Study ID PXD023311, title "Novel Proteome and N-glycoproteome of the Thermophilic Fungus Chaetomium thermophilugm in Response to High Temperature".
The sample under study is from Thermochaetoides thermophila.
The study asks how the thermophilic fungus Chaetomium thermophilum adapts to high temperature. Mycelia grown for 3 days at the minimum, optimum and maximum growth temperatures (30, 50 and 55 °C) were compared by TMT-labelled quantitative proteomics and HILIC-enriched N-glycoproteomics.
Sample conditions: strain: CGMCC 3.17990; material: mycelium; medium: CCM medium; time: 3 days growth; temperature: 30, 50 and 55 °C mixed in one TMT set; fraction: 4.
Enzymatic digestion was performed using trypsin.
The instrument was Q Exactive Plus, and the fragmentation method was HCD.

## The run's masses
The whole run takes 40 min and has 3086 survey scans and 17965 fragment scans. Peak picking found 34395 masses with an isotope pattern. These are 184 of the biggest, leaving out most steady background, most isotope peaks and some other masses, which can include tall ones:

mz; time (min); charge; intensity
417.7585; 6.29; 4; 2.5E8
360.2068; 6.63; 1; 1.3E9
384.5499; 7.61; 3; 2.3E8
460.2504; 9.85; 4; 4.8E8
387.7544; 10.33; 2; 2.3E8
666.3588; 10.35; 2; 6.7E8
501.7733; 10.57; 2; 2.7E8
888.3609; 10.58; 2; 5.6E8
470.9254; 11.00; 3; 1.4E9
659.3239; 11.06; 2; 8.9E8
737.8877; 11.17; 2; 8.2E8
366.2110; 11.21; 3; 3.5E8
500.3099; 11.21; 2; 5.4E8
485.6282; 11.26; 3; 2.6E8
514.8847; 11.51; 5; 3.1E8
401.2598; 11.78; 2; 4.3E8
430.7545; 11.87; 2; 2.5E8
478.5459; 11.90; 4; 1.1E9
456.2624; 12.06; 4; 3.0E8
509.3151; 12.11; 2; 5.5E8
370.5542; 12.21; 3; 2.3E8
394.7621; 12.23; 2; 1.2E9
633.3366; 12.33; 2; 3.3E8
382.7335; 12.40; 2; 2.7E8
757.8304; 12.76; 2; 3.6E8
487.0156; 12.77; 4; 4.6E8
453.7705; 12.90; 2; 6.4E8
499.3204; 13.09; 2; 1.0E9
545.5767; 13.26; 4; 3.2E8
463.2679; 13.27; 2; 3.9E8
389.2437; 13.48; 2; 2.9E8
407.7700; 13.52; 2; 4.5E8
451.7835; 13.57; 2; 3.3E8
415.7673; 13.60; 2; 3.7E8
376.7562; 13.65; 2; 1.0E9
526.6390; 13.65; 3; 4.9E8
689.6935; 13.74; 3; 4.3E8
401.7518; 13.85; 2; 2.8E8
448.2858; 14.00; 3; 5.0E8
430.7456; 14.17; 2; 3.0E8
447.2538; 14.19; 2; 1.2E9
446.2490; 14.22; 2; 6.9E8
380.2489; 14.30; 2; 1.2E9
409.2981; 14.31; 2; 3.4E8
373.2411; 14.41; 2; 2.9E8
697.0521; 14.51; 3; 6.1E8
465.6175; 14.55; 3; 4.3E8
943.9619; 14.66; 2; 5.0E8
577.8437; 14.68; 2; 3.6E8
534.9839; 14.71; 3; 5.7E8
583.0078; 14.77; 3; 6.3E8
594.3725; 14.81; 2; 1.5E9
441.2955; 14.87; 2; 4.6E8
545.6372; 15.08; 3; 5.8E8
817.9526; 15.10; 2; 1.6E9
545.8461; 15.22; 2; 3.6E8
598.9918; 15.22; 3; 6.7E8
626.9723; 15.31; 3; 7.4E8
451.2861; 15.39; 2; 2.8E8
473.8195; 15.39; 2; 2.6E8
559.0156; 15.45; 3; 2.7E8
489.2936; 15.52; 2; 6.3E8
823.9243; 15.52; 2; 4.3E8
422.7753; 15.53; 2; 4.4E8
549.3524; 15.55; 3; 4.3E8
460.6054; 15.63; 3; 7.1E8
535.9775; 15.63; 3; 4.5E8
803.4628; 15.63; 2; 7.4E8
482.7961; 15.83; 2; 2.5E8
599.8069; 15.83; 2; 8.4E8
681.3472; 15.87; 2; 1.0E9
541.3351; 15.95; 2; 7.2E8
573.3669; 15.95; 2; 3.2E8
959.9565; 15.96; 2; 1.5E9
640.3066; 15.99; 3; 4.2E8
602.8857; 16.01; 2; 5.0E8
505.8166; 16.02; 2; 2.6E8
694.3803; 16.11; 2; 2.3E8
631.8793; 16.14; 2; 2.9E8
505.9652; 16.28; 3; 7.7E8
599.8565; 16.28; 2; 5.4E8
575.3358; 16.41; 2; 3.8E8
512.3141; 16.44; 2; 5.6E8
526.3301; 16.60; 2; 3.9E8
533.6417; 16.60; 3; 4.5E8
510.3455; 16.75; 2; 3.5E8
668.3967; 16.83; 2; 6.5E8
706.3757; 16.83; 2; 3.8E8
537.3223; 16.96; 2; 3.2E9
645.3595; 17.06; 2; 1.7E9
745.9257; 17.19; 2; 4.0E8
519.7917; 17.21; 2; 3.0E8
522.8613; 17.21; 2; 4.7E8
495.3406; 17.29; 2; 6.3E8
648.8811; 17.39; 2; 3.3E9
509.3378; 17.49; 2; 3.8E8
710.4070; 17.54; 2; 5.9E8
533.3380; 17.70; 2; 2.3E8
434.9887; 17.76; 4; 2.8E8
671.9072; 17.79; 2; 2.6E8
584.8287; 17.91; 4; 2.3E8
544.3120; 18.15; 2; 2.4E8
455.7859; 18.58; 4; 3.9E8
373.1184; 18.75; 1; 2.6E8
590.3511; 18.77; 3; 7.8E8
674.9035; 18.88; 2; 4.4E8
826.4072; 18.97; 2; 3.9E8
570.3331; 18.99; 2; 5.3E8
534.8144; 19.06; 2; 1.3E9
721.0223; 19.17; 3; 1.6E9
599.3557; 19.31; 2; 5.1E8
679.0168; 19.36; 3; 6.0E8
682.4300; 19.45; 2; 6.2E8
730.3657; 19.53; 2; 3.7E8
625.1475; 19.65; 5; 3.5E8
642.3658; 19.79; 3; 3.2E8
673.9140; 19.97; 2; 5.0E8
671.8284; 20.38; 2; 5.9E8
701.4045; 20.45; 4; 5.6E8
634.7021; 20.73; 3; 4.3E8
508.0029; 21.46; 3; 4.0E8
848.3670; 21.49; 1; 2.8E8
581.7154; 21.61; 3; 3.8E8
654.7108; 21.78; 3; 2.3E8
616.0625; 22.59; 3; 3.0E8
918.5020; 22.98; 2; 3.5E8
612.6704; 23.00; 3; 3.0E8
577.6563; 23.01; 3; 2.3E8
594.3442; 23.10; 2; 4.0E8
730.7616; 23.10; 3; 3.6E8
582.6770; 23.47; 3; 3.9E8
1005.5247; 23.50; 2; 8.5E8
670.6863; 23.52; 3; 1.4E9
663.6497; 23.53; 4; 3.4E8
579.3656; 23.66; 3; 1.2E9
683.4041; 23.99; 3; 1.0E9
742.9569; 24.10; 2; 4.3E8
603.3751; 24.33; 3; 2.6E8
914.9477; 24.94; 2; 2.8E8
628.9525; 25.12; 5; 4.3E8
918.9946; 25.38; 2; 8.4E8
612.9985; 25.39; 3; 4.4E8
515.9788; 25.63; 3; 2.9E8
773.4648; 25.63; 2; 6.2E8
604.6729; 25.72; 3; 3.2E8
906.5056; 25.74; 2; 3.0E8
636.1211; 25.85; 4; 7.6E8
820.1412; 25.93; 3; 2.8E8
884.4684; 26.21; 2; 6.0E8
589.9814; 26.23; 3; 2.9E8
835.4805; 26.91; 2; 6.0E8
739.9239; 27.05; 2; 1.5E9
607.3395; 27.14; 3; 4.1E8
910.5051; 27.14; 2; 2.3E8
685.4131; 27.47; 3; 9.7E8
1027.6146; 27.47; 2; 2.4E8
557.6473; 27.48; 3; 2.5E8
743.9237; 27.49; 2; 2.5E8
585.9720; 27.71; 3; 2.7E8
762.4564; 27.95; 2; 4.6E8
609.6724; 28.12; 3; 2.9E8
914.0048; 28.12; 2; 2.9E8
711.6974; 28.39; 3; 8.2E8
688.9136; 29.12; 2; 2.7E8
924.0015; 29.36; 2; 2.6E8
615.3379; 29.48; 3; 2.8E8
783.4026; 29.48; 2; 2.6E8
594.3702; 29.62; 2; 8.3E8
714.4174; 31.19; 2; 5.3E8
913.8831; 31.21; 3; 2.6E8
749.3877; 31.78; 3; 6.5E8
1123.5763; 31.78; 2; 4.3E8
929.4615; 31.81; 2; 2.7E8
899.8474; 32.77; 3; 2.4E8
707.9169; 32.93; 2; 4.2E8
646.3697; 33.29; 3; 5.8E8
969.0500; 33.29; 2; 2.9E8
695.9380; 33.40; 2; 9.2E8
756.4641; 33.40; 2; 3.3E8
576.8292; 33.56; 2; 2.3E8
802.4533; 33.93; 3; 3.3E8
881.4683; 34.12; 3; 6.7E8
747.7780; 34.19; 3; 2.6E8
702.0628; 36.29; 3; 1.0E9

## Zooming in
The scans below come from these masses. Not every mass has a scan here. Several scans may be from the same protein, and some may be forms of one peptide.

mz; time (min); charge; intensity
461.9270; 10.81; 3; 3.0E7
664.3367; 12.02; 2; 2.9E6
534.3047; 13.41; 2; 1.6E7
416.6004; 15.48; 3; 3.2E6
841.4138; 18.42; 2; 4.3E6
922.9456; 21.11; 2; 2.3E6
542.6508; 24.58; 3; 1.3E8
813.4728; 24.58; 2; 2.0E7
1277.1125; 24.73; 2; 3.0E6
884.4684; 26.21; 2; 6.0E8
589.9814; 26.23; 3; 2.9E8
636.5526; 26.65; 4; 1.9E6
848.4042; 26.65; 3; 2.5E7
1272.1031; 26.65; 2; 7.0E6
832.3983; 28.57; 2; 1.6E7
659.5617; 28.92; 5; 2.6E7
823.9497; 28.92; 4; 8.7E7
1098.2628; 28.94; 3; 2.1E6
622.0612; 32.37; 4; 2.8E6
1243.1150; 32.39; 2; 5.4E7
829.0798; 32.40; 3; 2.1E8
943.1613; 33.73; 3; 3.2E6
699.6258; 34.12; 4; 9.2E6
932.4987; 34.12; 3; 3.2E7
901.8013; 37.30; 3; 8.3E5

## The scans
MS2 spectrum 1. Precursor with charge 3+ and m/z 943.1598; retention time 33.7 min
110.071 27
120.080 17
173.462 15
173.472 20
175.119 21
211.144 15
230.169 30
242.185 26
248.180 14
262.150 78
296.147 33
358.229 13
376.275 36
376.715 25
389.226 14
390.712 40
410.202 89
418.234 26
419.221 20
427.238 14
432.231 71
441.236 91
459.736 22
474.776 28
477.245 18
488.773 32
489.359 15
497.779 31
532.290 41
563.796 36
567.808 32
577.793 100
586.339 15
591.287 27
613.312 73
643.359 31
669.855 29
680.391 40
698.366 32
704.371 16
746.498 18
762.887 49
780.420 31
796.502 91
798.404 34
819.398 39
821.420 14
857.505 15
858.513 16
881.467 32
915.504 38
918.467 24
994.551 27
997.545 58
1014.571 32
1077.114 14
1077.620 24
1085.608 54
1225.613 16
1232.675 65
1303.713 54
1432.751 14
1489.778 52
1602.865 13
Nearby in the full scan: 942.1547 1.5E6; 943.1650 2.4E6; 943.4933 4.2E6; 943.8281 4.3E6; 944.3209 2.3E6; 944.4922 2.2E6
Candidate sequences:
- (tmt)-QVEGHTIC(cam)ALGEAFAW(diox)PIQGLIR - 90%
From: NADH dehydrogenase [ubiquinone] flavoprotein 1, mitochondrial (CTHT_0040970, G0SA46, Chaetomium thermophilum)
Peak identities: immonium H at 110.071, immonium F at 120.080, y1 at 175.119, internal PI at 211.144, whole tag at 230.169, b1 at 358.229, b5 2+ at 390.712, b6-H2O 2+ at 432.231, b6 2+ at 441.236, b7-H2O 2+ at 488.773, b7 2+ at 497.779, b8 2+ at 577.793, b3 at 586.339, b9 2+ at 613.312, b4 at 643.359, b10 2+ at 669.855, b11 2+ at 698.366, b12 2+ at 762.887, b5 at 780.420, y7 at 796.502, b13 2+ at 798.404, b6 at 881.467, b7 at 994.551, y8-NH3 at 997.545, y8 at 1014.571, y9 at 1085.608, b9 at 1225.613, y10 at 1232.675, y11 at 1303.713, y12 at 1432.751, y13 at 1489.778, y14 at 1602.865

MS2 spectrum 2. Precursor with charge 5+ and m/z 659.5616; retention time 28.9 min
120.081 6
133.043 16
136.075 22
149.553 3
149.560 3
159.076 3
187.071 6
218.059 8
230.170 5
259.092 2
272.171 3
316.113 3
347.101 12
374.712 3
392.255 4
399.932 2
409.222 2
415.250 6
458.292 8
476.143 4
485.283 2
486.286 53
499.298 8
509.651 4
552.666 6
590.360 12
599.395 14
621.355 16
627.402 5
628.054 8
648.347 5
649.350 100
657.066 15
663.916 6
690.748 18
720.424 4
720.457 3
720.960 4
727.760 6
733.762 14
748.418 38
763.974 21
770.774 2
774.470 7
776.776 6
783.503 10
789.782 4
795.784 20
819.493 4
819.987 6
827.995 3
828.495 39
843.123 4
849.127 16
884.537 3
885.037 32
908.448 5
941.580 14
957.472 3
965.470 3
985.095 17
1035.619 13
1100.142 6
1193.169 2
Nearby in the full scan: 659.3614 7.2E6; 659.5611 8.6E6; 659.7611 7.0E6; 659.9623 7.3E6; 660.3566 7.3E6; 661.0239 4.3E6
Candidate sequences:
- (tmt)-GAGAYVC(cam)GEETSLIESLEGK(tmt)PGK(tmt)PR at M+1 - 99%
From: NADH dehydrogenase [ubiquinone] flavoprotein 1, mitochondrial (CTHT_0040970, G0SA46, Chaetomium thermophilum)
Peak identities: immonium C(cam) at 133.043, immonium Y at 136.075, internal GE-CO at 159.076, internal GE at 187.071, internal C(cam)G at 218.059, whole tag at 230.170, internal EE at 259.092, y2 at 272.171, internal GEE at 316.113, internal C(cam)GE at 347.101, y5 2+ at 392.255, y7 3+ at 399.932, b3 at 415.250, a4 at 458.292, internal C(cam)GEE at 476.143, b4 at 486.286, y10 3+ at 509.651, y11 3+ at 552.666, y12 3+ at 590.360, y7 2+ at 599.395, a5 at 621.355, y13 3+ at 628.054, b5 at 649.350, y14 3+ at 657.066, y8 2+ at 663.916, y15 3+ at 690.748, a6 at 720.424, y9 2+ at 720.457, y9 2+ 13C at 720.960, y16 3+ at 733.762, b6 at 748.418, y10 2+ at 763.974, y17 3+ at 776.776, y5 at 783.503, y18 3+ at 795.784, y11-H2O 2+ at 819.493, y11-NH3 2+ at 819.987, y11 2+ at 828.495, y19 3+ at 849.127, y12 2+ at 885.037, b7 at 908.448, y13 2+ at 941.580, b8 at 965.470, y14 2+ at 985.095, y15 2+ at 1035.619, y16 2+ at 1100.142, y18 2+ at 1193.169

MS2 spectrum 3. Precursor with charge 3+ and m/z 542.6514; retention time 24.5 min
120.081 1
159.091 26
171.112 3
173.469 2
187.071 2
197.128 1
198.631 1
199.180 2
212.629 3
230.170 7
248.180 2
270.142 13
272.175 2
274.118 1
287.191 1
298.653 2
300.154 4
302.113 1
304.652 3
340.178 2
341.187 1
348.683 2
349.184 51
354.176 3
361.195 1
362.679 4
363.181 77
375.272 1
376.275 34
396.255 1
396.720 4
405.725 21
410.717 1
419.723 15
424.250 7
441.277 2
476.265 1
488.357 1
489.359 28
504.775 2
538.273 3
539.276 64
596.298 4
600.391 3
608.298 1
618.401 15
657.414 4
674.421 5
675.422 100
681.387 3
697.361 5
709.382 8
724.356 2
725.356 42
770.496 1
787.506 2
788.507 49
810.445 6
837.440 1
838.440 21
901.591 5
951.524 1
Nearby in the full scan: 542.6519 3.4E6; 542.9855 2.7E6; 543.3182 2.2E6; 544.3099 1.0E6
Candidate sequences:
- (tmt)-GHDWIIGEIK(tmt) - 99%
From: NADH dehydrogenase [ubiquinone] flavoprotein 1, mitochondrial (CTHT_0040970, G0SA46, Chaetomium thermophilum)
Peak identities: immonium W at 159.091, internal IG at 171.112, internal GE at 187.071, b2 2+ at 212.629, whole tag at 230.170, b3 2+ at 270.142, internal DW-CO at 274.118, b1 at 287.191, internal IGE at 300.154, internal DW at 302.113, b4-H2O 2+ at 354.176, b4 2+ at 363.181, y1 at 376.275, a2 at 396.255, b5-H2O 2+ at 410.717, b5 2+ at 419.723, b2 at 424.250, b6 2+ at 476.265, y2 at 489.359, b7 2+ at 504.775, b3 at 539.276, y3-H2O at 600.391, y3 at 618.401, y4-H2O at 657.414, y4 at 675.422, a4 at 697.361, b4 at 725.356, y5-H2O at 770.496, y5 at 788.507, a5 at 810.445, b5 at 838.440, y6 at 901.591, b6 at 951.524

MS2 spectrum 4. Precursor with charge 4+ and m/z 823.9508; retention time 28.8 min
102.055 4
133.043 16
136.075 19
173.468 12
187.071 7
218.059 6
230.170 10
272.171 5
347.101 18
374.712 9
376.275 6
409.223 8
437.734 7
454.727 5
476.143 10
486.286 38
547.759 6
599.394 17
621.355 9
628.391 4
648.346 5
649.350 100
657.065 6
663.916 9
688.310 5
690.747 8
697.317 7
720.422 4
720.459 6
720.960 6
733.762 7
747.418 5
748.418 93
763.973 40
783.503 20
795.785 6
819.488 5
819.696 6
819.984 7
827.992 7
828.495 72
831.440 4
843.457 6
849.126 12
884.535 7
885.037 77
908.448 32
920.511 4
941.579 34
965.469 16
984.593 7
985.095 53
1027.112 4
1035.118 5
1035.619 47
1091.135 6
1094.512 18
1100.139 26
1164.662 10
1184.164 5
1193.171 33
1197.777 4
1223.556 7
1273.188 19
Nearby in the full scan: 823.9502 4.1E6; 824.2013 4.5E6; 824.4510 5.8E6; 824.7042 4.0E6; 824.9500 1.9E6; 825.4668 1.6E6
Candidate sequences:
- (tmt)-GAGAYVC(cam)GEETSLIESLEGK(tmt)PGK(tmt)PR - 99%
From: NADH dehydrogenase [ubiquinone] flavoprotein 1, mitochondrial (CTHT_0040970, G0SA46, Chaetomium thermophilum)
Peak identities: immonium E at 102.055, immonium C(cam) at 133.043, immonium Y at 136.075, internal GE at 187.071, internal C(cam)G at 218.059, whole tag at 230.170, y2 at 272.171, internal C(cam)GE at 347.101, internal C(cam)GEE at 476.143, b4 at 486.286, y7 2+ at 599.394, a5 at 621.355, b5 at 649.350, y14 3+ at 657.065, y8 2+ at 663.916, y15 3+ at 690.747, a6 at 720.422, y9 2+ at 720.459, y9 2+ 13C at 720.960, y16 3+ at 733.762, b6 at 748.418, y10 2+ at 763.973, y5 at 783.503, y18 3+ at 795.785, y11-H2O 2+ at 819.488, precursor-NH3 4+ at 819.696, y11-NH3 2+ at 819.984, y11 2+ at 828.495, y19 3+ at 849.126, y12 2+ at 885.037, b7 at 908.448, y13 2+ at 941.579, b8 at 965.469, y14 2+ at 985.095, y15-NH3 2+ at 1027.112, y15 2+ at 1035.619, y16-H2O 2+ at 1091.135, b9 at 1094.512, y16 2+ at 1100.139, y17 2+ at 1164.662, y18-H2O 2+ at 1184.164, y18 2+ at 1193.171, y7 at 1197.777, b10 at 1223.556, y19 2+ at 1273.188

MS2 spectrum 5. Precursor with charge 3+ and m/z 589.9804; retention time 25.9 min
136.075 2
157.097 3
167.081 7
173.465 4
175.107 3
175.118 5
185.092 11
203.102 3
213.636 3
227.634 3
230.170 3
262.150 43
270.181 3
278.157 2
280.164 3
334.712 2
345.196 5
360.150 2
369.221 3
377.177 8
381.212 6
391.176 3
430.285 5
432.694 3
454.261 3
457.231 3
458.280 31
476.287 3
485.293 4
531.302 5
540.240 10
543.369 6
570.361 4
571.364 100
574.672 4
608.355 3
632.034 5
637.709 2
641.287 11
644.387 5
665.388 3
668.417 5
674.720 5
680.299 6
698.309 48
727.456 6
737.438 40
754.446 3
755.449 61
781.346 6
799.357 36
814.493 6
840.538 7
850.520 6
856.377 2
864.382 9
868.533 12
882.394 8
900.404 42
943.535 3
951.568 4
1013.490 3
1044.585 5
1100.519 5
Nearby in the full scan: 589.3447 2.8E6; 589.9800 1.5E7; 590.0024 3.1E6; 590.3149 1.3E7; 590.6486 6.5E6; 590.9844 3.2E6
Candidate sequences:
- (tmt)-DLLPSITTGTYN(deam)SR - 99%
From: Glucoamylase (CTHT_0002240, G0RZA2, Chaetomium thermophilum)
Peak identities: immonium Y at 136.075, internal PS-CO at 157.097, internal PS-H2O at 167.081, internal TT-CO at 175.107, y1 at 175.118, internal PS at 185.092, internal TT at 203.102, whole tag at 230.170, y2 at 262.150, b1 at 345.196, y3-NH3 at 360.150, y3 at 377.177, y7-H2O 2+ at 391.176, a2 at 430.285, b2 at 458.280, y4 at 540.240, a3 at 543.369, b3 at 571.364, y5 at 641.287, b4 at 668.417, y6-H2O at 680.299, y6 at 698.309, a5 at 727.456, b5-H2O at 737.438, b5 at 755.449, y7-H2O at 781.346, y7 at 799.357, a6 at 840.538, b6-H2O at 850.520, b6 at 868.533, y8-H2O at 882.394, y8 at 900.404, b7-H2O at 951.568, y9 at 1013.490, y10 at 1100.519

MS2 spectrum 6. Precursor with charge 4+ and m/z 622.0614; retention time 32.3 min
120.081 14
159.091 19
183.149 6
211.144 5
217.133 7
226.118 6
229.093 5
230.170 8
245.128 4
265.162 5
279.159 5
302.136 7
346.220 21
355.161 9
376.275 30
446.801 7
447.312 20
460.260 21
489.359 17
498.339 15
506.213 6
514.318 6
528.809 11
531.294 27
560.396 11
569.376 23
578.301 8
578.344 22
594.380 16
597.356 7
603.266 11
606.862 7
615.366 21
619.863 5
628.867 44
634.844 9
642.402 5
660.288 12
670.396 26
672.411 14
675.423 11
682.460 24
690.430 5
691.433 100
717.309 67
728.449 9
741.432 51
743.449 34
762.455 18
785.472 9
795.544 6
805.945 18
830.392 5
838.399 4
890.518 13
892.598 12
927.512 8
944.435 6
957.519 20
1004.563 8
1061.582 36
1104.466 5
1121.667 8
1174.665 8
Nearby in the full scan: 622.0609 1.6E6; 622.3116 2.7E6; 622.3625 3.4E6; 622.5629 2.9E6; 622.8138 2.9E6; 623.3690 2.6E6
Candidate sequences:
- (tmt)-ETPIAWNNLLC(cam)NIGGPNGC(cam)R - 99%
From: Glucoamylase (CTHT_0002240, G0RZA2, Chaetomium thermophilum)
Peak identities: immonium W at 159.091, whole tag at 230.170, y5 2+ at 302.136, b2 at 460.260, y4 at 506.213, y5 at 603.266, a4 at 642.402, y6 at 660.288, b4 at 670.396, y7 at 717.309, b5 at 741.432, y8 at 830.392, b6 at 927.512, y9 at 944.435, y10 at 1104.466
Likely interfering peptide: (tmt)-IVTEAFNGIPFAK(tmt) [z=3] - y1 at 376.275, y2 at 447.312, y3 at 594.380, b4 at 672.411, y4 at 691.433, b5 at 743.449, b6 at 890.518, b7 at 1004.563, b8 at 1061.582, b9 at 1174.665

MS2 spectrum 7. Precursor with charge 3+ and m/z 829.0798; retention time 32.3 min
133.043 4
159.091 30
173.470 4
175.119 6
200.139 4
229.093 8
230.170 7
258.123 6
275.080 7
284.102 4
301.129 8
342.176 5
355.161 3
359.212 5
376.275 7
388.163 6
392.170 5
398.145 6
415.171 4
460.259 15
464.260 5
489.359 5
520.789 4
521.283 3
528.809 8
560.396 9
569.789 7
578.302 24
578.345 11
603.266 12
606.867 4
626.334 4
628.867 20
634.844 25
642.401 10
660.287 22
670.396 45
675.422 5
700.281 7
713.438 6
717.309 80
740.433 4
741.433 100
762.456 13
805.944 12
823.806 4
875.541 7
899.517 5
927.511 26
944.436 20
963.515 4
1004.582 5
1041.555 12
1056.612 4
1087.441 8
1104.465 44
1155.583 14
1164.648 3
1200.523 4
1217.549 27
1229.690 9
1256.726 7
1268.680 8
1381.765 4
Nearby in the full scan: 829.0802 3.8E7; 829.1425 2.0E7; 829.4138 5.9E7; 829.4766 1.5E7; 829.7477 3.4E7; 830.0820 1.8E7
Same neutral mass as scan 6, in a different charge state and at about the same time. The peaks in common include that scan's b4, b5, b6, y5, y6, y7, y9 and y10.
Candidate sequences:
- (tmt)-ETPIAWNNLLC(cam)NIGGPNGC(cam)R - 99%
From: Glucoamylase (CTHT_0002240, G0RZA2, Chaetomium thermophilum)
Peak identities: immonium C(cam) at 133.043, immonium W at 159.091, y1 at 175.119, internal NN at 229.093, whole tag at 230.170, internal AW at 258.123, internal C(cam)N at 275.080, internal WN at 301.129, internal NNL at 342.176, b1 at 359.212, internal LC(cam)N at 388.163, y3 at 392.170, internal WNN at 415.171, b2 at 460.259, y5 at 603.266, a4 at 642.401, y6 at 660.287, b4 at 670.396, y7-NH3 at 700.281, a5 at 713.438, y7 at 717.309, b5 at 741.433, a6 at 899.517, b6 at 927.511, y9 at 944.436, b7 at 1041.555, y10-NH3 at 1087.441, y10 at 1104.465, y11-NH3 at 1200.523, y11 at 1217.549, b9 at 1268.680, b10 at 1381.765

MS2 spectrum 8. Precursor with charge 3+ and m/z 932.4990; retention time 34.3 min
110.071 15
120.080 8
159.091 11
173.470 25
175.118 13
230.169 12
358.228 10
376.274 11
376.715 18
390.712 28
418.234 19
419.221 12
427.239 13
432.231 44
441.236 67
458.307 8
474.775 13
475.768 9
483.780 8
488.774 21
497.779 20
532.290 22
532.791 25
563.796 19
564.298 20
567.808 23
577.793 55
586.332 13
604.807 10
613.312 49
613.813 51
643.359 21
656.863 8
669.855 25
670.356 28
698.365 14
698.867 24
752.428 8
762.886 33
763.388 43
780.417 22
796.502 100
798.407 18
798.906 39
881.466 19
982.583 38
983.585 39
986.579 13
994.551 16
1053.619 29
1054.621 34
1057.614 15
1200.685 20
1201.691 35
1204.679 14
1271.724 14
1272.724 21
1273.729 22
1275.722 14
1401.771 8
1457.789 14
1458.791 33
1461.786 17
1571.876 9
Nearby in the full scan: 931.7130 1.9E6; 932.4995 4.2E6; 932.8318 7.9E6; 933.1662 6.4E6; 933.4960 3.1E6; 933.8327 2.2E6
Relative to scan 1, the neutral mass is about 31.98 Da lighter. Shared peaks include scan 1's b8 2+, b9 2+, b10 2+, b11 2+, b12 2+, b13 2+, y1 and y7. Shifted by that mass: scan 1's y8 to 982.583, y9 to 1053.619, y10 to 1200.685, y11 to 1271.724, y13 to 1457.789.
Candidate sequences:
- (tmt)-QVEGHTIC(cam)ALGEAFAWPIQGLIR - 99%
From: NADH dehydrogenase [ubiquinone] flavoprotein 1, mitochondrial (CTHT_0040970, G0SA46, Chaetomium thermophilum)
Peak identities: immonium H at 110.071, immonium F at 120.080, immonium W at 159.091, y1 at 175.118, whole tag at 230.169, b1 at 358.228, b5 2+ at 390.712, b6-H2O 2+ at 432.231, b6 2+ at 441.236, y4 at 458.307, b7-H2O 2+ at 488.774, b7 2+ at 497.779, b8 2+ at 577.793, b9 2+ at 613.312, b9 2+ 13C at 613.813, b4 at 643.359, b10 2+ at 669.855, b10 2+ 13C at 670.356, b11 2+ at 698.365, a5 at 752.428, b12 2+ at 762.886, b5-NH3 at 763.388, b5 at 780.417, y7 at 796.502, b13 2+ at 798.407, b6 at 881.466, y8 at 982.583, y8 13C at 983.585, b7 at 994.551, y9 at 1053.619, y9 13C at 1054.621, y10 at 1200.685, y11 at 1271.724, y11 13C at 1272.724, y11 13C2 at 1273.729, y13 at 1457.789

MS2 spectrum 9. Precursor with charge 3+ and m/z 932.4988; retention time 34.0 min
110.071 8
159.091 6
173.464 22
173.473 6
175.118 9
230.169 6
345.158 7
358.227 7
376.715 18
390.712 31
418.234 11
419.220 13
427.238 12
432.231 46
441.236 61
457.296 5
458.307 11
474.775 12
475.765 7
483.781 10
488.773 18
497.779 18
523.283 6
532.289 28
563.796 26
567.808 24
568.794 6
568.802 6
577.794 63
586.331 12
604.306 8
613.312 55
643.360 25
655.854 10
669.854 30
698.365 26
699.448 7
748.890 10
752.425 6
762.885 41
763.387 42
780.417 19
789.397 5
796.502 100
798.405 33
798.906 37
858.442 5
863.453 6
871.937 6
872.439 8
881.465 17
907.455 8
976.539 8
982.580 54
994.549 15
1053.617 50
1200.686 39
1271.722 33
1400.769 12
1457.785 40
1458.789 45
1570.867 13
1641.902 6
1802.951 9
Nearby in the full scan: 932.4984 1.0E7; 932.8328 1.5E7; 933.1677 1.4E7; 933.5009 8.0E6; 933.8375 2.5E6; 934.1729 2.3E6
The same precursor as scan 8 and at about the same time. Shared peaks include that scan's y1, y4, y7, y8, y9, y10, y11 and y13.
Candidate sequences:
- (tmt)-QVEGHTIC(cam)ALGEAFAWPIQGLIR - 99%
From: NADH dehydrogenase [ubiquinone] flavoprotein 1, mitochondrial (CTHT_0040970, G0SA46, Chaetomium thermophilum)
Peak identities: immonium H at 110.071, immonium W at 159.091, y1 at 175.118, whole tag at 230.169, internal IC(cam)A at 345.158, b1 at 358.227, b5 2+ at 390.712, b6-H2O 2+ at 432.231, b6 2+ at 441.236, b2 at 457.296, y4 at 458.307, b7-H2O 2+ at 488.773, b7 2+ at 497.779, b8-H2O 2+ at 568.794, b8 2+ at 577.794, b9-H2O 2+ at 604.306, b9 2+ at 613.312, b4 at 643.360, b10 2+ at 669.854, b11 2+ at 698.365, y6 at 699.448, a5 at 752.425, b12 2+ at 762.885, b5-NH3 at 763.387, b5 at 780.417, b13-H2O 2+ at 789.397, y7 at 796.502, b13 2+ at 798.405, b13 2+ 13C at 798.906, b6-H2O at 863.453, b14 2+ at 871.937, b14 2+ 13C at 872.439, b6 at 881.465, b15 2+ at 907.455, b7-H2O at 976.539, y8 at 982.580, b7 at 994.549, y9 at 1053.617, y10 at 1200.686, y11 at 1271.722, y12 at 1400.769, y13 at 1457.785, y13 13C at 1458.789, y14 at 1570.867, y15 at 1641.902

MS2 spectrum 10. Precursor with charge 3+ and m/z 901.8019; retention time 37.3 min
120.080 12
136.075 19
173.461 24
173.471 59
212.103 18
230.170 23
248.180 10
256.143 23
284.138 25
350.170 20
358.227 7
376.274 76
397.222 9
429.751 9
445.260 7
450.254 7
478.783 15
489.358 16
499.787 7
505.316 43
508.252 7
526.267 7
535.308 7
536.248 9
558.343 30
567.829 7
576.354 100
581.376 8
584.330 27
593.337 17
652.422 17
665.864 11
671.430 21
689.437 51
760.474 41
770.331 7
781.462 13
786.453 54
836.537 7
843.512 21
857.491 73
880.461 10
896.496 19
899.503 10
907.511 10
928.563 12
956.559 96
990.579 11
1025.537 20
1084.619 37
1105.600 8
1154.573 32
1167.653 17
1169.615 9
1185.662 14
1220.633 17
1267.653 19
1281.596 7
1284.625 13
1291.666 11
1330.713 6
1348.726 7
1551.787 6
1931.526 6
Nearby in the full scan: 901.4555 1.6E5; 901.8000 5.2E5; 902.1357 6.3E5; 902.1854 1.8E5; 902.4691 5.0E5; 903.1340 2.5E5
Candidate sequences:
- (tmt)-QSIIDAVQTYADDFM(ox)AIAEK(tmt) - 99%
From: Glucoamylase (CTHT_0002240, G0RZA2, Chaetomium thermophilum)
Peak identities: immonium F at 120.080, immonium Y at 136.075, whole tag at 230.170, b1 at 358.227, y1 at 376.274, b2 at 445.260, y2 at 505.316, b3 at 558.343, y3 at 576.354, b4 at 671.430, y4 at 689.437, y5 at 760.474, b5 at 786.453, y6-CH4SO at 843.512, b6 at 857.491, y6 at 907.511, a7 at 928.563, b7 at 956.559, y7-CH4SO at 990.579, b8 at 1084.619, y8-CH4SO at 1105.600, b9-H2O at 1167.653, b9 at 1185.662, y9-CH4SO at 1220.633, y9 at 1284.625, y10-CH4SO at 1291.666, b10-H2O at 1330.713, b10 at 1348.726

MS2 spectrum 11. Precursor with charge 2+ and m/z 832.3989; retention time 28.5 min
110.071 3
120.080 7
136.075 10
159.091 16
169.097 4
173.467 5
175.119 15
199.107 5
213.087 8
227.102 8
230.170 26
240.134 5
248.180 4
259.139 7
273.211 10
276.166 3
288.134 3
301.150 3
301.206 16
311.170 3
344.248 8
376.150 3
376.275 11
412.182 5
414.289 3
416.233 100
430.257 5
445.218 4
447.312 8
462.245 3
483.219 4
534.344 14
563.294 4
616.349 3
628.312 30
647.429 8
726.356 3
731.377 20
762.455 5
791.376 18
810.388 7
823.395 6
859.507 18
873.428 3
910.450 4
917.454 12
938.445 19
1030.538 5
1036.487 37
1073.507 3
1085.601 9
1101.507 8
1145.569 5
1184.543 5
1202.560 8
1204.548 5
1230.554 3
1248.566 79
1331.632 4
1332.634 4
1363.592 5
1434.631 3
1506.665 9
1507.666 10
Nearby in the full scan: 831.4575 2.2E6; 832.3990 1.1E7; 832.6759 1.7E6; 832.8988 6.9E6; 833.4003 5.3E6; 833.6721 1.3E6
Candidate sequences:
- (tmt)-AN(deam)PDYFYTWTR - 99%
From: Glucoamylase (CTHT_0002240, G0RZA2, Chaetomium thermophilum)
Peak identities: immonium F at 120.080, immonium Y at 136.075, immonium W at 159.091, y1 at 175.119, internal N(deam)P at 213.087, whole tag at 230.170, y2-NH3 at 259.139, a1 at 273.211, y2 at 276.166, internal TW at 288.134, b1 at 301.206, internal PDY at 376.150, b2 at 416.233, y3-NH3 at 445.218, y3 at 462.245, y4 at 563.294, b4 at 628.312, y5 at 726.356, b5 at 791.376, precursor-H2O 2+ at 823.395, y6 at 873.428, a6 at 910.450, b6 at 938.445, y7 at 1036.487, a7 at 1073.507, b7 at 1101.507, b8-H2O at 1184.543, b8 at 1202.560, y9-H2O at 1230.554, y9 at 1248.566, y10 at 1363.592

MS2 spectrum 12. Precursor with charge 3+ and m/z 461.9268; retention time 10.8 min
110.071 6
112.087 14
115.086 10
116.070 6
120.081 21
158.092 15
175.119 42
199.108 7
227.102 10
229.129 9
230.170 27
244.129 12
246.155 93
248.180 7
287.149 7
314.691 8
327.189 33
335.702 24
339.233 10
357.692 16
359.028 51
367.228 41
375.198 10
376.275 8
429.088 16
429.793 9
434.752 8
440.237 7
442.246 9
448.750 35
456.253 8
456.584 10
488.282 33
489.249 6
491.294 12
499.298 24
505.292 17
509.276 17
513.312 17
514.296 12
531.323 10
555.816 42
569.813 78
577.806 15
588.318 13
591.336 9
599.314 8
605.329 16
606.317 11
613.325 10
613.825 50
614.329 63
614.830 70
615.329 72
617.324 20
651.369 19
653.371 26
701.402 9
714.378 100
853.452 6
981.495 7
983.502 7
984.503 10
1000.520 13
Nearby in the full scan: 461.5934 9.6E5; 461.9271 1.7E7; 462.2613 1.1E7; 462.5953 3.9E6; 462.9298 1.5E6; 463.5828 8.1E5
Candidate sequences:
- (tmt)-HFRPELEAR - 99%
From: NADH dehydrogenase [ubiquinone] flavoprotein 1, mitochondrial (CTHT_0040970, G0SA46, Chaetomium thermophilum)
Peak identities: immonium H at 110.071, immonium R-NH3 at 112.087, immonium F at 120.081, y1-NH3 at 158.092, y1 at 175.119, internal PE-CO at 199.108, internal PE at 227.102, y2-NH3 at 229.129, whole tag at 230.170, y2 at 246.155, b3-NH3 2+ at 327.189, b3 2+ at 335.702, a1 at 339.233, y6 2+ at 357.692, b1 at 367.228, y3 at 375.198, b5-NH3 2+ at 440.237, b5 2+ at 448.750, precursor-NH3 3+ at 456.253, precursor-NH3 3+ 13C at 456.584, y4 at 488.282, b6 2+ at 505.292, y8 2+ at 509.276, b2 at 514.296, b7 2+ at 569.813, y5-H2O at 599.314, b8 2+ at 605.329, y5 at 617.324, b3-NH3 at 653.371, y6 at 714.378, y7-NH3 at 853.452, y8-NH3 at 1000.520

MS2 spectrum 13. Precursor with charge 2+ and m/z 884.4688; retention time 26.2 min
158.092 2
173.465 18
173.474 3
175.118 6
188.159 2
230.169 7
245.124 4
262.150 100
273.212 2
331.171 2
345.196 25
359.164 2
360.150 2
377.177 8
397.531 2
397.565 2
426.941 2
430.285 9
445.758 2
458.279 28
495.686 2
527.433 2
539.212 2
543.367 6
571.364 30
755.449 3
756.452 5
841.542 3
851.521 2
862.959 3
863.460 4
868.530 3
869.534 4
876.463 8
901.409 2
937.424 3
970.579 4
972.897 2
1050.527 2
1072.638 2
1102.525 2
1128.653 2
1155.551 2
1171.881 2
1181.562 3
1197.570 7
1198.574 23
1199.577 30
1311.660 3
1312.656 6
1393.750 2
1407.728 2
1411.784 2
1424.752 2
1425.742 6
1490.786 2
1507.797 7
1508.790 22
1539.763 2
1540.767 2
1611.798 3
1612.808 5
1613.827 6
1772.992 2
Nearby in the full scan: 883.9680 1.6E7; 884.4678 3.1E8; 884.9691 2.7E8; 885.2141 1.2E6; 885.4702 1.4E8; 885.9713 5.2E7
The same neutral mass as scan 5, in a different charge state and at about the same time. The peaks in common include that scan's b1, b2, b3, b5, b6, y1, y2 and y3.
Candidate sequences:
- (tmt)-DLLPSITTGTYN(deam)SR - 99%
From: Glucoamylase (CTHT_0002240, G0RZA2, Chaetomium thermophilum)
Peak identities: y1-NH3 at 158.092, y1 at 175.118, whole tag at 230.169, y2-NH3 at 245.124, y2 at 262.150, b1 at 345.196, y3-H2O at 359.164, y3-NH3 at 360.150, y3 at 377.177, a2 at 430.285, b2 at 458.279, a3 at 543.367, b3 at 571.364, b5 at 755.449, b6 at 868.530, y11 at 1197.570

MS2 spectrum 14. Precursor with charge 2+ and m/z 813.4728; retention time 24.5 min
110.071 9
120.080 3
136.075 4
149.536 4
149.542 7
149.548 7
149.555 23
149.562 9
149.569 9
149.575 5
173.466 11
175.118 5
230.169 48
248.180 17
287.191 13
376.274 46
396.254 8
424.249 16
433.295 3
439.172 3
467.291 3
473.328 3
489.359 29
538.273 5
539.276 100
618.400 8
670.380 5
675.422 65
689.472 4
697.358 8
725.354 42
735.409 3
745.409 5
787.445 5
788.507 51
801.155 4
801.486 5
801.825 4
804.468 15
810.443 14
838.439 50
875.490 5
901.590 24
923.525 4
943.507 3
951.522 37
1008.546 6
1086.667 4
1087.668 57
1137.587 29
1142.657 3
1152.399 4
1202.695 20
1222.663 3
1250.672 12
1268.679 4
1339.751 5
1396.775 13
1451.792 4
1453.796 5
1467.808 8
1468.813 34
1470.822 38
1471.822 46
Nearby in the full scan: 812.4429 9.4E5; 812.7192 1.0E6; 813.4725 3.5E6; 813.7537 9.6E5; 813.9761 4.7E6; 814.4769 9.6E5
The same neutral mass as scan 3, in a different charge state and at about the same time. The peaks in common include scan 3's b5, b6, y1, y2, y3, y4, y5 and y6.
Candidate sequences:
- (tmt)-GHDWIIGEIK(tmt) - 99%
From: NADH dehydrogenase [ubiquinone] flavoprotein 1, mitochondrial (CTHT_0040970, G0SA46, Chaetomium thermophilum)
Peak identities: immonium H at 110.071, whole tag at 230.169, b1 at 287.191, y1 at 376.274, a2 at 396.254, b2 at 424.249, internal HDW at 439.172, y2 at 489.359, b3 at 539.276, y3 at 618.400, y9 2+ at 670.380, y4 at 675.422, a4 at 697.358, b4 at 725.354, y5 at 788.507, precursor-H2O 2+ at 804.468, a5 at 810.443, b5 at 838.439, y6 at 901.590, a6 at 923.525, b6 at 951.522, b7 at 1008.546, y7 at 1087.668, b8 at 1137.587, y8 at 1202.695, b9 at 1250.672, y9 at 1339.751

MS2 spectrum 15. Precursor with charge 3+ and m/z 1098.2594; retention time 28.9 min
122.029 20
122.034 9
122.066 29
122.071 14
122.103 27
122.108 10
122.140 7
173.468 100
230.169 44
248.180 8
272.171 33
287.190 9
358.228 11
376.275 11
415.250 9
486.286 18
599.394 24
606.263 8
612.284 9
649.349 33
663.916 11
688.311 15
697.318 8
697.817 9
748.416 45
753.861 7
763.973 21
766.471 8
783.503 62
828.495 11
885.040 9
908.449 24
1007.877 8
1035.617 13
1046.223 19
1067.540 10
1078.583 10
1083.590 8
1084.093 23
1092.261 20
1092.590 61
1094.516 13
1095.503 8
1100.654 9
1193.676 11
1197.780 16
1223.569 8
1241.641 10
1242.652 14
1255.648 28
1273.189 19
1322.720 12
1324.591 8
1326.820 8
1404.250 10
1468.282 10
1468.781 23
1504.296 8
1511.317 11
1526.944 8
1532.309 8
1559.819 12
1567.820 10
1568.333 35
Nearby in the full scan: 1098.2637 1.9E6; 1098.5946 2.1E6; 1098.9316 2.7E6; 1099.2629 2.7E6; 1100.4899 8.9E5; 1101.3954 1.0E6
Same neutral mass as scan 4, at another charge and at about the same time. Recurring here: scan 4's y7, y7 2+, y8 2+, y10 2+, y11 2+, y12 2+, y15 2+ and y19 2+.
Candidate sequences:
- (tmt)-GAGAYVC(cam)GEETSLIESLEGK(tmt)PGK(tmt)PR - 99%
From: NADH dehydrogenase [ubiquinone] flavoprotein 1, mitochondrial (CTHT_0040970, G0SA46, Chaetomium thermophilum)
Peak identities: whole tag at 230.169, y2 at 272.171, b1 at 287.190, b2 at 358.228, b3 at 415.250, b4 at 486.286, y7 2+ at 599.394, b5 at 649.349, y8 2+ at 663.916, b6 at 748.416, y10 2+ at 763.973, y5-NH3 at 766.471, y5 at 783.503, y11 2+ at 828.495, y12 2+ at 885.040, b7 at 908.449, y15 2+ at 1035.617, precursor-H2O 3+ at 1092.261, precursor-NH3 3+ at 1092.590, b9 at 1094.516, y7 at 1197.780, b20 2+ at 1255.648, y19 2+ at 1273.189, y20 2+ at 1322.720, b11 at 1324.591, y8 at 1326.820, y21 2+ at 1404.250, y23 2+ at 1468.282, y23 2+ 13C at 1468.781, b23 2+ at 1511.317, y10 at 1526.944

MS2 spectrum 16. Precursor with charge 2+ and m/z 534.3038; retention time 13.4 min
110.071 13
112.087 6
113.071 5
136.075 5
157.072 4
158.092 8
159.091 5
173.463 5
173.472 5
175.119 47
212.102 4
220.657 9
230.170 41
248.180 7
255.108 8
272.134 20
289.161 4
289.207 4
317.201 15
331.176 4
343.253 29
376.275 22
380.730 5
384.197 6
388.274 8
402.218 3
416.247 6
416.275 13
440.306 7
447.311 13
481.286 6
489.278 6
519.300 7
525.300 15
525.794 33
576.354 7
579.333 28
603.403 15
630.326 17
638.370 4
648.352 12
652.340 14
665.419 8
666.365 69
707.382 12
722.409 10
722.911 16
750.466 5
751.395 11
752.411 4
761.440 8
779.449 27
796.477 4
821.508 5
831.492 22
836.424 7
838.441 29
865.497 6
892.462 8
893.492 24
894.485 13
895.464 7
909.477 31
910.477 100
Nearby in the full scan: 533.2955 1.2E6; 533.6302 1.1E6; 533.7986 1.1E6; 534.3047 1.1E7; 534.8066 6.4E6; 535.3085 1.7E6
Candidate sequences:
- (tmt)-SVYSINR - 99%
From: Glucoamylase (CTHT_0002240, G0RZA2, Chaetomium thermophilum)
Peak identities: immonium R-NH3 at 112.087, immonium Y at 136.075, y1-NH3 at 158.092, y1 at 175.119, whole tag at 230.170, y2-NH3 at 272.134, y2 at 289.161, a1 at 289.207, b1 at 317.201, a2 at 388.274, b2 at 416.275, y4 at 489.278, precursor-H2O 2+ at 525.300, precursor-NH3 2+ at 525.794, b3 at 579.333, a4 at 638.370, b4-H2O at 648.352, y5 at 652.340, b4 at 666.365, b5-H2O at 761.440, b5 at 779.449, a6 at 865.497, b6 at 893.492

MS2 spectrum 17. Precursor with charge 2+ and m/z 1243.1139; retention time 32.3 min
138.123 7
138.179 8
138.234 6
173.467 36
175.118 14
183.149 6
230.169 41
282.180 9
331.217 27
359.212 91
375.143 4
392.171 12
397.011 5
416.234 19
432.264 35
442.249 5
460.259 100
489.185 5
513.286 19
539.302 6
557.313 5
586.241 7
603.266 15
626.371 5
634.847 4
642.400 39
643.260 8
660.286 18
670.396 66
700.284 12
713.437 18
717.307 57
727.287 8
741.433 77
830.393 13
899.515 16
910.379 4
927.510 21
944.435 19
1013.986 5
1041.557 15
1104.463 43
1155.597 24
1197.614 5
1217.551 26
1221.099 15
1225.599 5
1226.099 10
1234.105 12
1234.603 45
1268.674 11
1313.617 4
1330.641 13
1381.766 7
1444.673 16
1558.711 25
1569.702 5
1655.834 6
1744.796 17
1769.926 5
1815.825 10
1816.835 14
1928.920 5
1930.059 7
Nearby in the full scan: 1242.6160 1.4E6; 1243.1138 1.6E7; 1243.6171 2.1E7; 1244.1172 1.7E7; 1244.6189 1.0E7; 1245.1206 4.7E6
Same neutral mass as scan 6, at another charge and at about the same time. Recurring here: scan 6's b5, b6, y5, y6, y7, y8, y9 and y10.
Candidate sequences:
- (tmt)-ETPIAWNNLLC(cam)NIGGPNGC(cam)R - 99%
From: Glucoamylase (CTHT_0002240, G0RZA2, Chaetomium thermophilum)
Peak identities: y1 at 175.118, whole tag at 230.169, internal PIA at 282.180, a1 at 331.217, b1 at 359.212, y3-NH3 at 375.143, y3 at 392.171, a2 at 432.264, b2-H2O at 442.249, b2 at 460.259, y4-NH3 at 489.185, b3-H2O at 539.302, b3 at 557.313, y5-NH3 at 586.241, y5 at 603.266, a4 at 642.400, y6-NH3 at 643.260, y6 at 660.286, b4 at 670.396, y7-NH3 at 700.284, a5 at 713.437, y7 at 717.307, b5 at 741.433, y8 at 830.393, a6 at 899.515, b6 at 927.510, y9 at 944.435, b7 at 1041.557, y10 at 1104.463, b8 at 1155.597, y11 at 1217.551, precursor-H2O 2+ at 1234.105, precursor-NH3 2+ at 1234.603, b9 at 1268.674, y12-NH3 at 1313.617, y12 at 1330.641, b10 at 1381.766, y13 at 1444.673, y14 at 1558.711, b12 at 1655.834, y15 at 1744.796, y16 at 1815.825, y16 13C at 1816.835, y17 at 1928.920

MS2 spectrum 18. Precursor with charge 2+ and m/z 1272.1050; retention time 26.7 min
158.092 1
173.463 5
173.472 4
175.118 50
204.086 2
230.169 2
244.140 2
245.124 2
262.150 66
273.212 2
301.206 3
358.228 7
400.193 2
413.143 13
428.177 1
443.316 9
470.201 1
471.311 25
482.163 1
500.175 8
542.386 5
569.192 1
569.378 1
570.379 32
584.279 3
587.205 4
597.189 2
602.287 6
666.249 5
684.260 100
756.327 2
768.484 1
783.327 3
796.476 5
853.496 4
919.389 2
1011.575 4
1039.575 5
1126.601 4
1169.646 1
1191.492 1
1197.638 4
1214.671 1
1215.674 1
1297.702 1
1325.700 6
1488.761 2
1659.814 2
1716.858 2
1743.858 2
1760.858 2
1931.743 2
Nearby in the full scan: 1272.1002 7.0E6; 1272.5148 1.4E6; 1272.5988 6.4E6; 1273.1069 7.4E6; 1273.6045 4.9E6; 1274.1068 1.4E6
Candidate sequences:
- (tmt)-AGIVPEGWSAQYGNTVPSSC(triox)SR - 90%
From: Glucoamylase (CTHT_0002240, G0RZA2, Chaetomium thermophilum)
Peak identities: y1-NH3 at 158.092, y1 at 175.118, whole tag at 230.169, y2-H2O at 244.140, y2-NH3 at 245.124, y2 at 262.150, a1 at 273.212, b1 at 301.206, b2 at 358.228, y3 at 413.143, a3 at 443.316, internal PEGW at 470.201, b3 at 471.311, y4-H2O at 482.163, y4 at 500.175, a4 at 542.386, y5-H2O at 569.192, b4 at 570.379, y5 at 587.205, y6-H2O at 666.249, y6 at 684.260, a6 at 768.484, y7 at 783.327, b6 at 796.476, b7 at 853.496, a8 at 1011.575, b8 at 1039.575, b9 at 1126.601, a10 at 1169.646, b10 at 1197.638, a11 at 1297.702, b11 at 1325.700, b12 at 1488.761, b14 at 1659.814, b15-NH3 at 1743.858

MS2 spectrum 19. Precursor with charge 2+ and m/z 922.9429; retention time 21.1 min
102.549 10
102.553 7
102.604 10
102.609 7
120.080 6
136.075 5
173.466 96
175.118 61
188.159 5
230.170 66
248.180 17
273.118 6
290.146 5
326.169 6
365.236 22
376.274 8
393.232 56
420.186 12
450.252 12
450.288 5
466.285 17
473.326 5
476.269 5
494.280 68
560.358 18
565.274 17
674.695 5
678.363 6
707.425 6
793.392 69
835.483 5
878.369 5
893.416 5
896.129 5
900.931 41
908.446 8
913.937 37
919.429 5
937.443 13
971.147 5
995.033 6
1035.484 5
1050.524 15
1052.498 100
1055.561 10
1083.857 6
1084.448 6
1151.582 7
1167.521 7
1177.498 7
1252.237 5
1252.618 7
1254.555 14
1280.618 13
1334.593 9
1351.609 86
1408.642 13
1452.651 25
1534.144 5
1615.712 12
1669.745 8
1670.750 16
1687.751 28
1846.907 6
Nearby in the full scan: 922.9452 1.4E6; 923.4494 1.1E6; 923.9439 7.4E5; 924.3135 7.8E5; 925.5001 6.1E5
Candidate sequences:
- (tmt)-YTPSDGSLTEQFDR - 99%
From: Glucoamylase (CTHT_0002240, G0RZA2, Chaetomium thermophilum)
Peak identities: immonium F at 120.080, immonium Y at 136.075, y1 at 175.118, whole tag at 230.170, y2-NH3 at 273.118, y2 at 290.146, a1 at 365.236, b1 at 393.232, y3-NH3 at 420.186, a2 at 466.285, b2-H2O at 476.269, b2 at 494.280, y4 at 565.274, b4 at 678.363, b5 at 793.392, y7 at 908.446, precursor-H2O 2+ at 913.937, b7-H2O at 919.429, b7 at 937.443, y9-NH3 at 1035.484, b8 at 1050.524, y9 at 1052.498, b9 at 1151.582, y10 at 1167.521, a10 at 1252.618, y11 at 1254.555, b10 at 1280.618, y12-NH3 at 1334.593, y12 at 1351.609, y13 at 1452.651, b13 at 1670.750

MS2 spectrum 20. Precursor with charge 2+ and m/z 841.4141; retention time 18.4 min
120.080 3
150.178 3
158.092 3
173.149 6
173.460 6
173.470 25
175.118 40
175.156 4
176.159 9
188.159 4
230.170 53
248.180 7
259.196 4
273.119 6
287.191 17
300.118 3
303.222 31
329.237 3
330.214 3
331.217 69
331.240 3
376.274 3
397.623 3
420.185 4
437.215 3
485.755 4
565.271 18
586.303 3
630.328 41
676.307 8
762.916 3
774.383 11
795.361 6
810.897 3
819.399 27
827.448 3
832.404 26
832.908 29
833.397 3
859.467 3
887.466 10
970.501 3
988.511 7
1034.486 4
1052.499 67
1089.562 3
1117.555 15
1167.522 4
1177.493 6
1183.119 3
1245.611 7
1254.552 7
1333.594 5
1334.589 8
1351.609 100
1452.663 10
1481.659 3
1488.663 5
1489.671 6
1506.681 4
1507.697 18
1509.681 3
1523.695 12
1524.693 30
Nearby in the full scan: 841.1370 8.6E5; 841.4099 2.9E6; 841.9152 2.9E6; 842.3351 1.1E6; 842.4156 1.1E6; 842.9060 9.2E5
Relative to scan 19, the neutral mass is about 163.06 Da lighter. Shared peaks include scan 19's y1, y4, y9, y10, y11 and y12. Moved by the same mass: that scan's b2 to 331.217 (b1 here), b5 to 630.328 (b4 here), b7 to 774.383 (b6 here), b8 to 887.466 (b7 here), b9 to 988.511 (b8 here).
Candidate sequences:
- (tmt)-TPSDGSLTEQFDR - 99%
From: Glucoamylase (CTHT_0002240, G0RZA2, Chaetomium thermophilum)
Peak identities: immonium F at 120.080, y1-NH3 at 158.092, y1 at 175.118, whole tag at 230.170, y2-NH3 at 273.119, internal PSD at 300.118, a1 at 303.222, b1 at 331.217, y3-NH3 at 420.185, y3 at 437.215, y4 at 565.271, b4 at 630.328, y12 2+ at 676.307, b6 at 774.383, y6 at 795.361, precursor-H2O 2+ at 832.404, precursor-H2O 2+ 13C at 832.908, a7 at 859.467, b7 at 887.466, b8-H2O at 970.501, b8 at 988.511, y9-H2O at 1034.486, y9 at 1052.499, a9 at 1089.562, b9 at 1117.555, y10 at 1167.522, b10 at 1245.611, y11 at 1254.552, y12-H2O at 1333.594, y12-NH3 at 1334.589, y12 at 1351.609, b12 at 1507.697

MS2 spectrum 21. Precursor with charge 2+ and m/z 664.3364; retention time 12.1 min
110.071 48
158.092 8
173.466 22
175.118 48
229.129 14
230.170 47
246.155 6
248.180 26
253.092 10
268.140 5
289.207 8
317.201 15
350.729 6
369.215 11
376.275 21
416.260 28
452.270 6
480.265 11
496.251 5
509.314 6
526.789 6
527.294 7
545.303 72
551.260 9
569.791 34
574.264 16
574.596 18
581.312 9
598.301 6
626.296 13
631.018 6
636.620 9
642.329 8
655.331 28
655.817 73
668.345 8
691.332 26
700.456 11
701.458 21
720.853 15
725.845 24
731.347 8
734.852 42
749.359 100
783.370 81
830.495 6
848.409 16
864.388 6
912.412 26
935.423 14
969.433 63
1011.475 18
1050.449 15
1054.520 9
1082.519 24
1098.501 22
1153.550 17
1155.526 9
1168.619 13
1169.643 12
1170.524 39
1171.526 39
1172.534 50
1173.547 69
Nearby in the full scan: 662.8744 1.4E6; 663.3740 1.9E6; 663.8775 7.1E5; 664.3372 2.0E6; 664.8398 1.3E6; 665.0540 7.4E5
Candidate sequences:
- (tmt)-SYTSDEGIAR - 99%
From: DUF221 domain-containing protein (CTHT_0030740, G0S453, Chaetomium thermophilum)
Peak identities: y1-NH3 at 158.092, y1 at 175.118, y2-NH3 at 229.129, whole tag at 230.170, y2 at 246.155, a1 at 289.207, b1 at 317.201, y4 at 416.260, a2 at 452.270, b2 at 480.265, y5-H2O at 527.294, y5 at 545.303, b3 at 581.312, precursor-H2O 2+ at 655.331, precursor-NH3 2+ at 655.817, b4 at 668.345, b5 at 783.370, y8 at 848.409, b6 at 912.412, b7 at 969.433, y9 at 1011.475, a8 at 1054.520, b8 at 1082.519, b9 at 1153.550

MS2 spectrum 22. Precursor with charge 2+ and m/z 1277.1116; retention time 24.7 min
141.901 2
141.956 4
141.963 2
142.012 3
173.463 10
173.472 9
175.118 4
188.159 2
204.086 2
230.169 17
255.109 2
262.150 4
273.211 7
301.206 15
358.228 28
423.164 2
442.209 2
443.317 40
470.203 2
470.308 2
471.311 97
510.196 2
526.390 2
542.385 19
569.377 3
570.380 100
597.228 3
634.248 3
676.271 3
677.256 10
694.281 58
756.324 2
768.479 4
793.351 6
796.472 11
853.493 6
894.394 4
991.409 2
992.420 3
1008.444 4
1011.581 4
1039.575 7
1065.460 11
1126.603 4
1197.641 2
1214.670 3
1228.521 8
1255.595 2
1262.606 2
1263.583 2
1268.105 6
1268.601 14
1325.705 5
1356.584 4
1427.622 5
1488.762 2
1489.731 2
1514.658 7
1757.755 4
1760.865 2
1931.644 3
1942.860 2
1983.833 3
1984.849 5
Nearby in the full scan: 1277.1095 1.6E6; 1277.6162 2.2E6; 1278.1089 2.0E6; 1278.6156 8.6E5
Candidate sequences: no reliable match

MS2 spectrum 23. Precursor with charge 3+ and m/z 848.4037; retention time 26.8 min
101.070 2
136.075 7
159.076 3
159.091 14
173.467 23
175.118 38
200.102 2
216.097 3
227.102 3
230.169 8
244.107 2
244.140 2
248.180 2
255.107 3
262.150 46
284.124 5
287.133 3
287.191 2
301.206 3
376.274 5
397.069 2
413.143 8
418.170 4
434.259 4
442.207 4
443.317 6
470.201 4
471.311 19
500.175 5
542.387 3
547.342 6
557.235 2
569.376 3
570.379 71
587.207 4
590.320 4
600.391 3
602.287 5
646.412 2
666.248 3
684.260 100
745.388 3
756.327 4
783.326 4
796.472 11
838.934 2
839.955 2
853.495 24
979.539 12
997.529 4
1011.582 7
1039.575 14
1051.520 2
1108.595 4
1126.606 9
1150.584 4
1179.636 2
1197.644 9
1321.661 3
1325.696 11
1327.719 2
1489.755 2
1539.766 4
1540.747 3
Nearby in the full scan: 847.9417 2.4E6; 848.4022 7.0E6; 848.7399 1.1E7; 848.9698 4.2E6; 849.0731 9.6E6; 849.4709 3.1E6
The same neutral mass as scan 18, in a different charge state and at about the same time. The peaks in common include that scan's b11, y1, y2, y3, y4, y5, y6 and y7.
Candidate sequences:
- (tmt)-AGIVPEGWSAQYGNTVPSSC(triox)SR - 90%
From: Glucoamylase (CTHT_0002240, G0RZA2, Chaetomium thermophilum)
Peak identities: immonium Q at 101.070, immonium Y at 136.075, internal SA at 159.076, immonium W at 159.091, y1 at 175.118, internal AQ at 200.102, internal NT at 216.097, internal PE at 227.102, whole tag at 230.169, internal GW at 244.107, y2-H2O at 244.140, y2 at 262.150, internal PEG at 284.124, internal SAQ at 287.133, b1 at 301.206, y3 at 413.143, a3 at 443.317, internal PEGW at 470.201, b3 at 471.311, y4 at 500.175, a4 at 542.387, internal PEGWS at 557.235, b4 at 570.379, y5 at 587.207, y6-H2O at 666.248, y6 at 684.260, y7 at 783.326, b6 at 796.472, b7 at 853.495, a8 at 1011.582, b8 at 1039.575, b9-H2O at 1108.595, b9 at 1126.606, b10-H2O at 1179.636, b10 at 1197.644, b11 at 1325.696

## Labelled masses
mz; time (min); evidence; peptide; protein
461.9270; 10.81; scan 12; (tmt)-HFRPELEAR; NADH dehydrogenase [ubiquinone] flavoprotein 1, mitochondrial (G0SA46)
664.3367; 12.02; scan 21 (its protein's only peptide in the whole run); (tmt)-SYTSDEGIAR; DUF221 domain-containing protein (G0S453) (rests on one peptide)
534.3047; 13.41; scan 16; (tmt)-SVYSINR; Glucoamylase (G0RZA2)
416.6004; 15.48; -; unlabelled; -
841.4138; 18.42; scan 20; (tmt)-TPSDGSLTEQFDR; Glucoamylase (G0RZA2)
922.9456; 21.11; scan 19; (tmt)-YTPSDGSLTEQFDR; Glucoamylase (G0RZA2)
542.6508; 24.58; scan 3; (tmt)-GHDWIIGEIK(tmt); NADH dehydrogenase [ubiquinone] flavoprotein 1, mitochondrial (G0SA46)
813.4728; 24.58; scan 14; (tmt)-GHDWIIGEIK(tmt); NADH dehydrogenase [ubiquinone] flavoprotein 1, mitochondrial (G0SA46)
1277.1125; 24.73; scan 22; unlabelled; -
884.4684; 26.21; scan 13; (tmt)-DLLPSITTGTYN(deam)SR; Glucoamylase (G0RZA2)
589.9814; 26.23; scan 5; (tmt)-DLLPSITTGTYN(deam)SR; Glucoamylase (G0RZA2)
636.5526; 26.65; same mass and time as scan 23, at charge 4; (tmt)-AGIVPEGWSAQYGNTVPSSC(triox)SR; Glucoamylase (G0RZA2)
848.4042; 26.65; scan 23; (tmt)-AGIVPEGWSAQYGNTVPSSC(triox)SR; Glucoamylase (G0RZA2)
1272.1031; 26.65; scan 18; (tmt)-AGIVPEGWSAQYGNTVPSSC(triox)SR; Glucoamylase (G0RZA2)
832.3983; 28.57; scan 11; (tmt)-AN(deam)PDYFYTWTR; Glucoamylase (G0RZA2)
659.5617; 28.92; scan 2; (tmt)-GAGAYVC(cam)GEETSLIESLEGK(tmt)PGK(tmt)PR at M+1; NADH dehydrogenase [ubiquinone] flavoprotein 1, mitochondrial (G0SA46)
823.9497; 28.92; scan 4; (tmt)-GAGAYVC(cam)GEETSLIESLEGK(tmt)PGK(tmt)PR; NADH dehydrogenase [ubiquinone] flavoprotein 1, mitochondrial (G0SA46)
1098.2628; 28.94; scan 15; (tmt)-GAGAYVC(cam)GEETSLIESLEGK(tmt)PGK(tmt)PR; NADH dehydrogenase [ubiquinone] flavoprotein 1, mitochondrial (G0SA46)
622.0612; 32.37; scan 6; (tmt)-ETPIAWNNLLC(cam)NIGGPNGC(cam)R; Glucoamylase (G0RZA2)
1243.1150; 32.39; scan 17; (tmt)-ETPIAWNNLLC(cam)NIGGPNGC(cam)R; Glucoamylase (G0RZA2)
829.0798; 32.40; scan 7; (tmt)-ETPIAWNNLLC(cam)NIGGPNGC(cam)R; Glucoamylase (G0RZA2)
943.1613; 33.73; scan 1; (tmt)-QVEGHTIC(cam)ALGEAFAW(diox)PIQGLIR; NADH dehydrogenase [ubiquinone] flavoprotein 1, mitochondrial (G0SA46)
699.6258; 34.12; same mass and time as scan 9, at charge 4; (tmt)-QVEGHTIC(cam)ALGEAFAWPIQGLIR; NADH dehydrogenase [ubiquinone] flavoprotein 1, mitochondrial (G0SA46)
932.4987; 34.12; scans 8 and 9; (tmt)-QVEGHTIC(cam)ALGEAFAWPIQGLIR; NADH dehydrogenase [ubiquinone] flavoprotein 1, mitochondrial (G0SA46)
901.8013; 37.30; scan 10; (tmt)-QSIIDAVQTYADDFM(ox)AIAEK(tmt); Glucoamylase (G0RZA2)

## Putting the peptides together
- Scans 1, 2, 3, 4, 8, 9, 12, 14 and 15: 4 peptides of NADH dehydrogenase [ubiquinone] flavoprotein 1, mitochondrial (CTHT_0040970, G0SA46, Chaetomium thermophilum). These scans cover residues 95-104, 226-250 and 444-475 of its 507 residues.
- Scans 5, 6, 7, 10, 11, 13, 16, 17, 18, 19, 20 and 23: 8 peptides of Glucoamylase (CTHT_0002240, G0RZA2, Chaetomium thermophilum). These scans cover residues 75-94, 110-120, 358-364, 424-437, 442-475 and 501-522 of its 667 residues.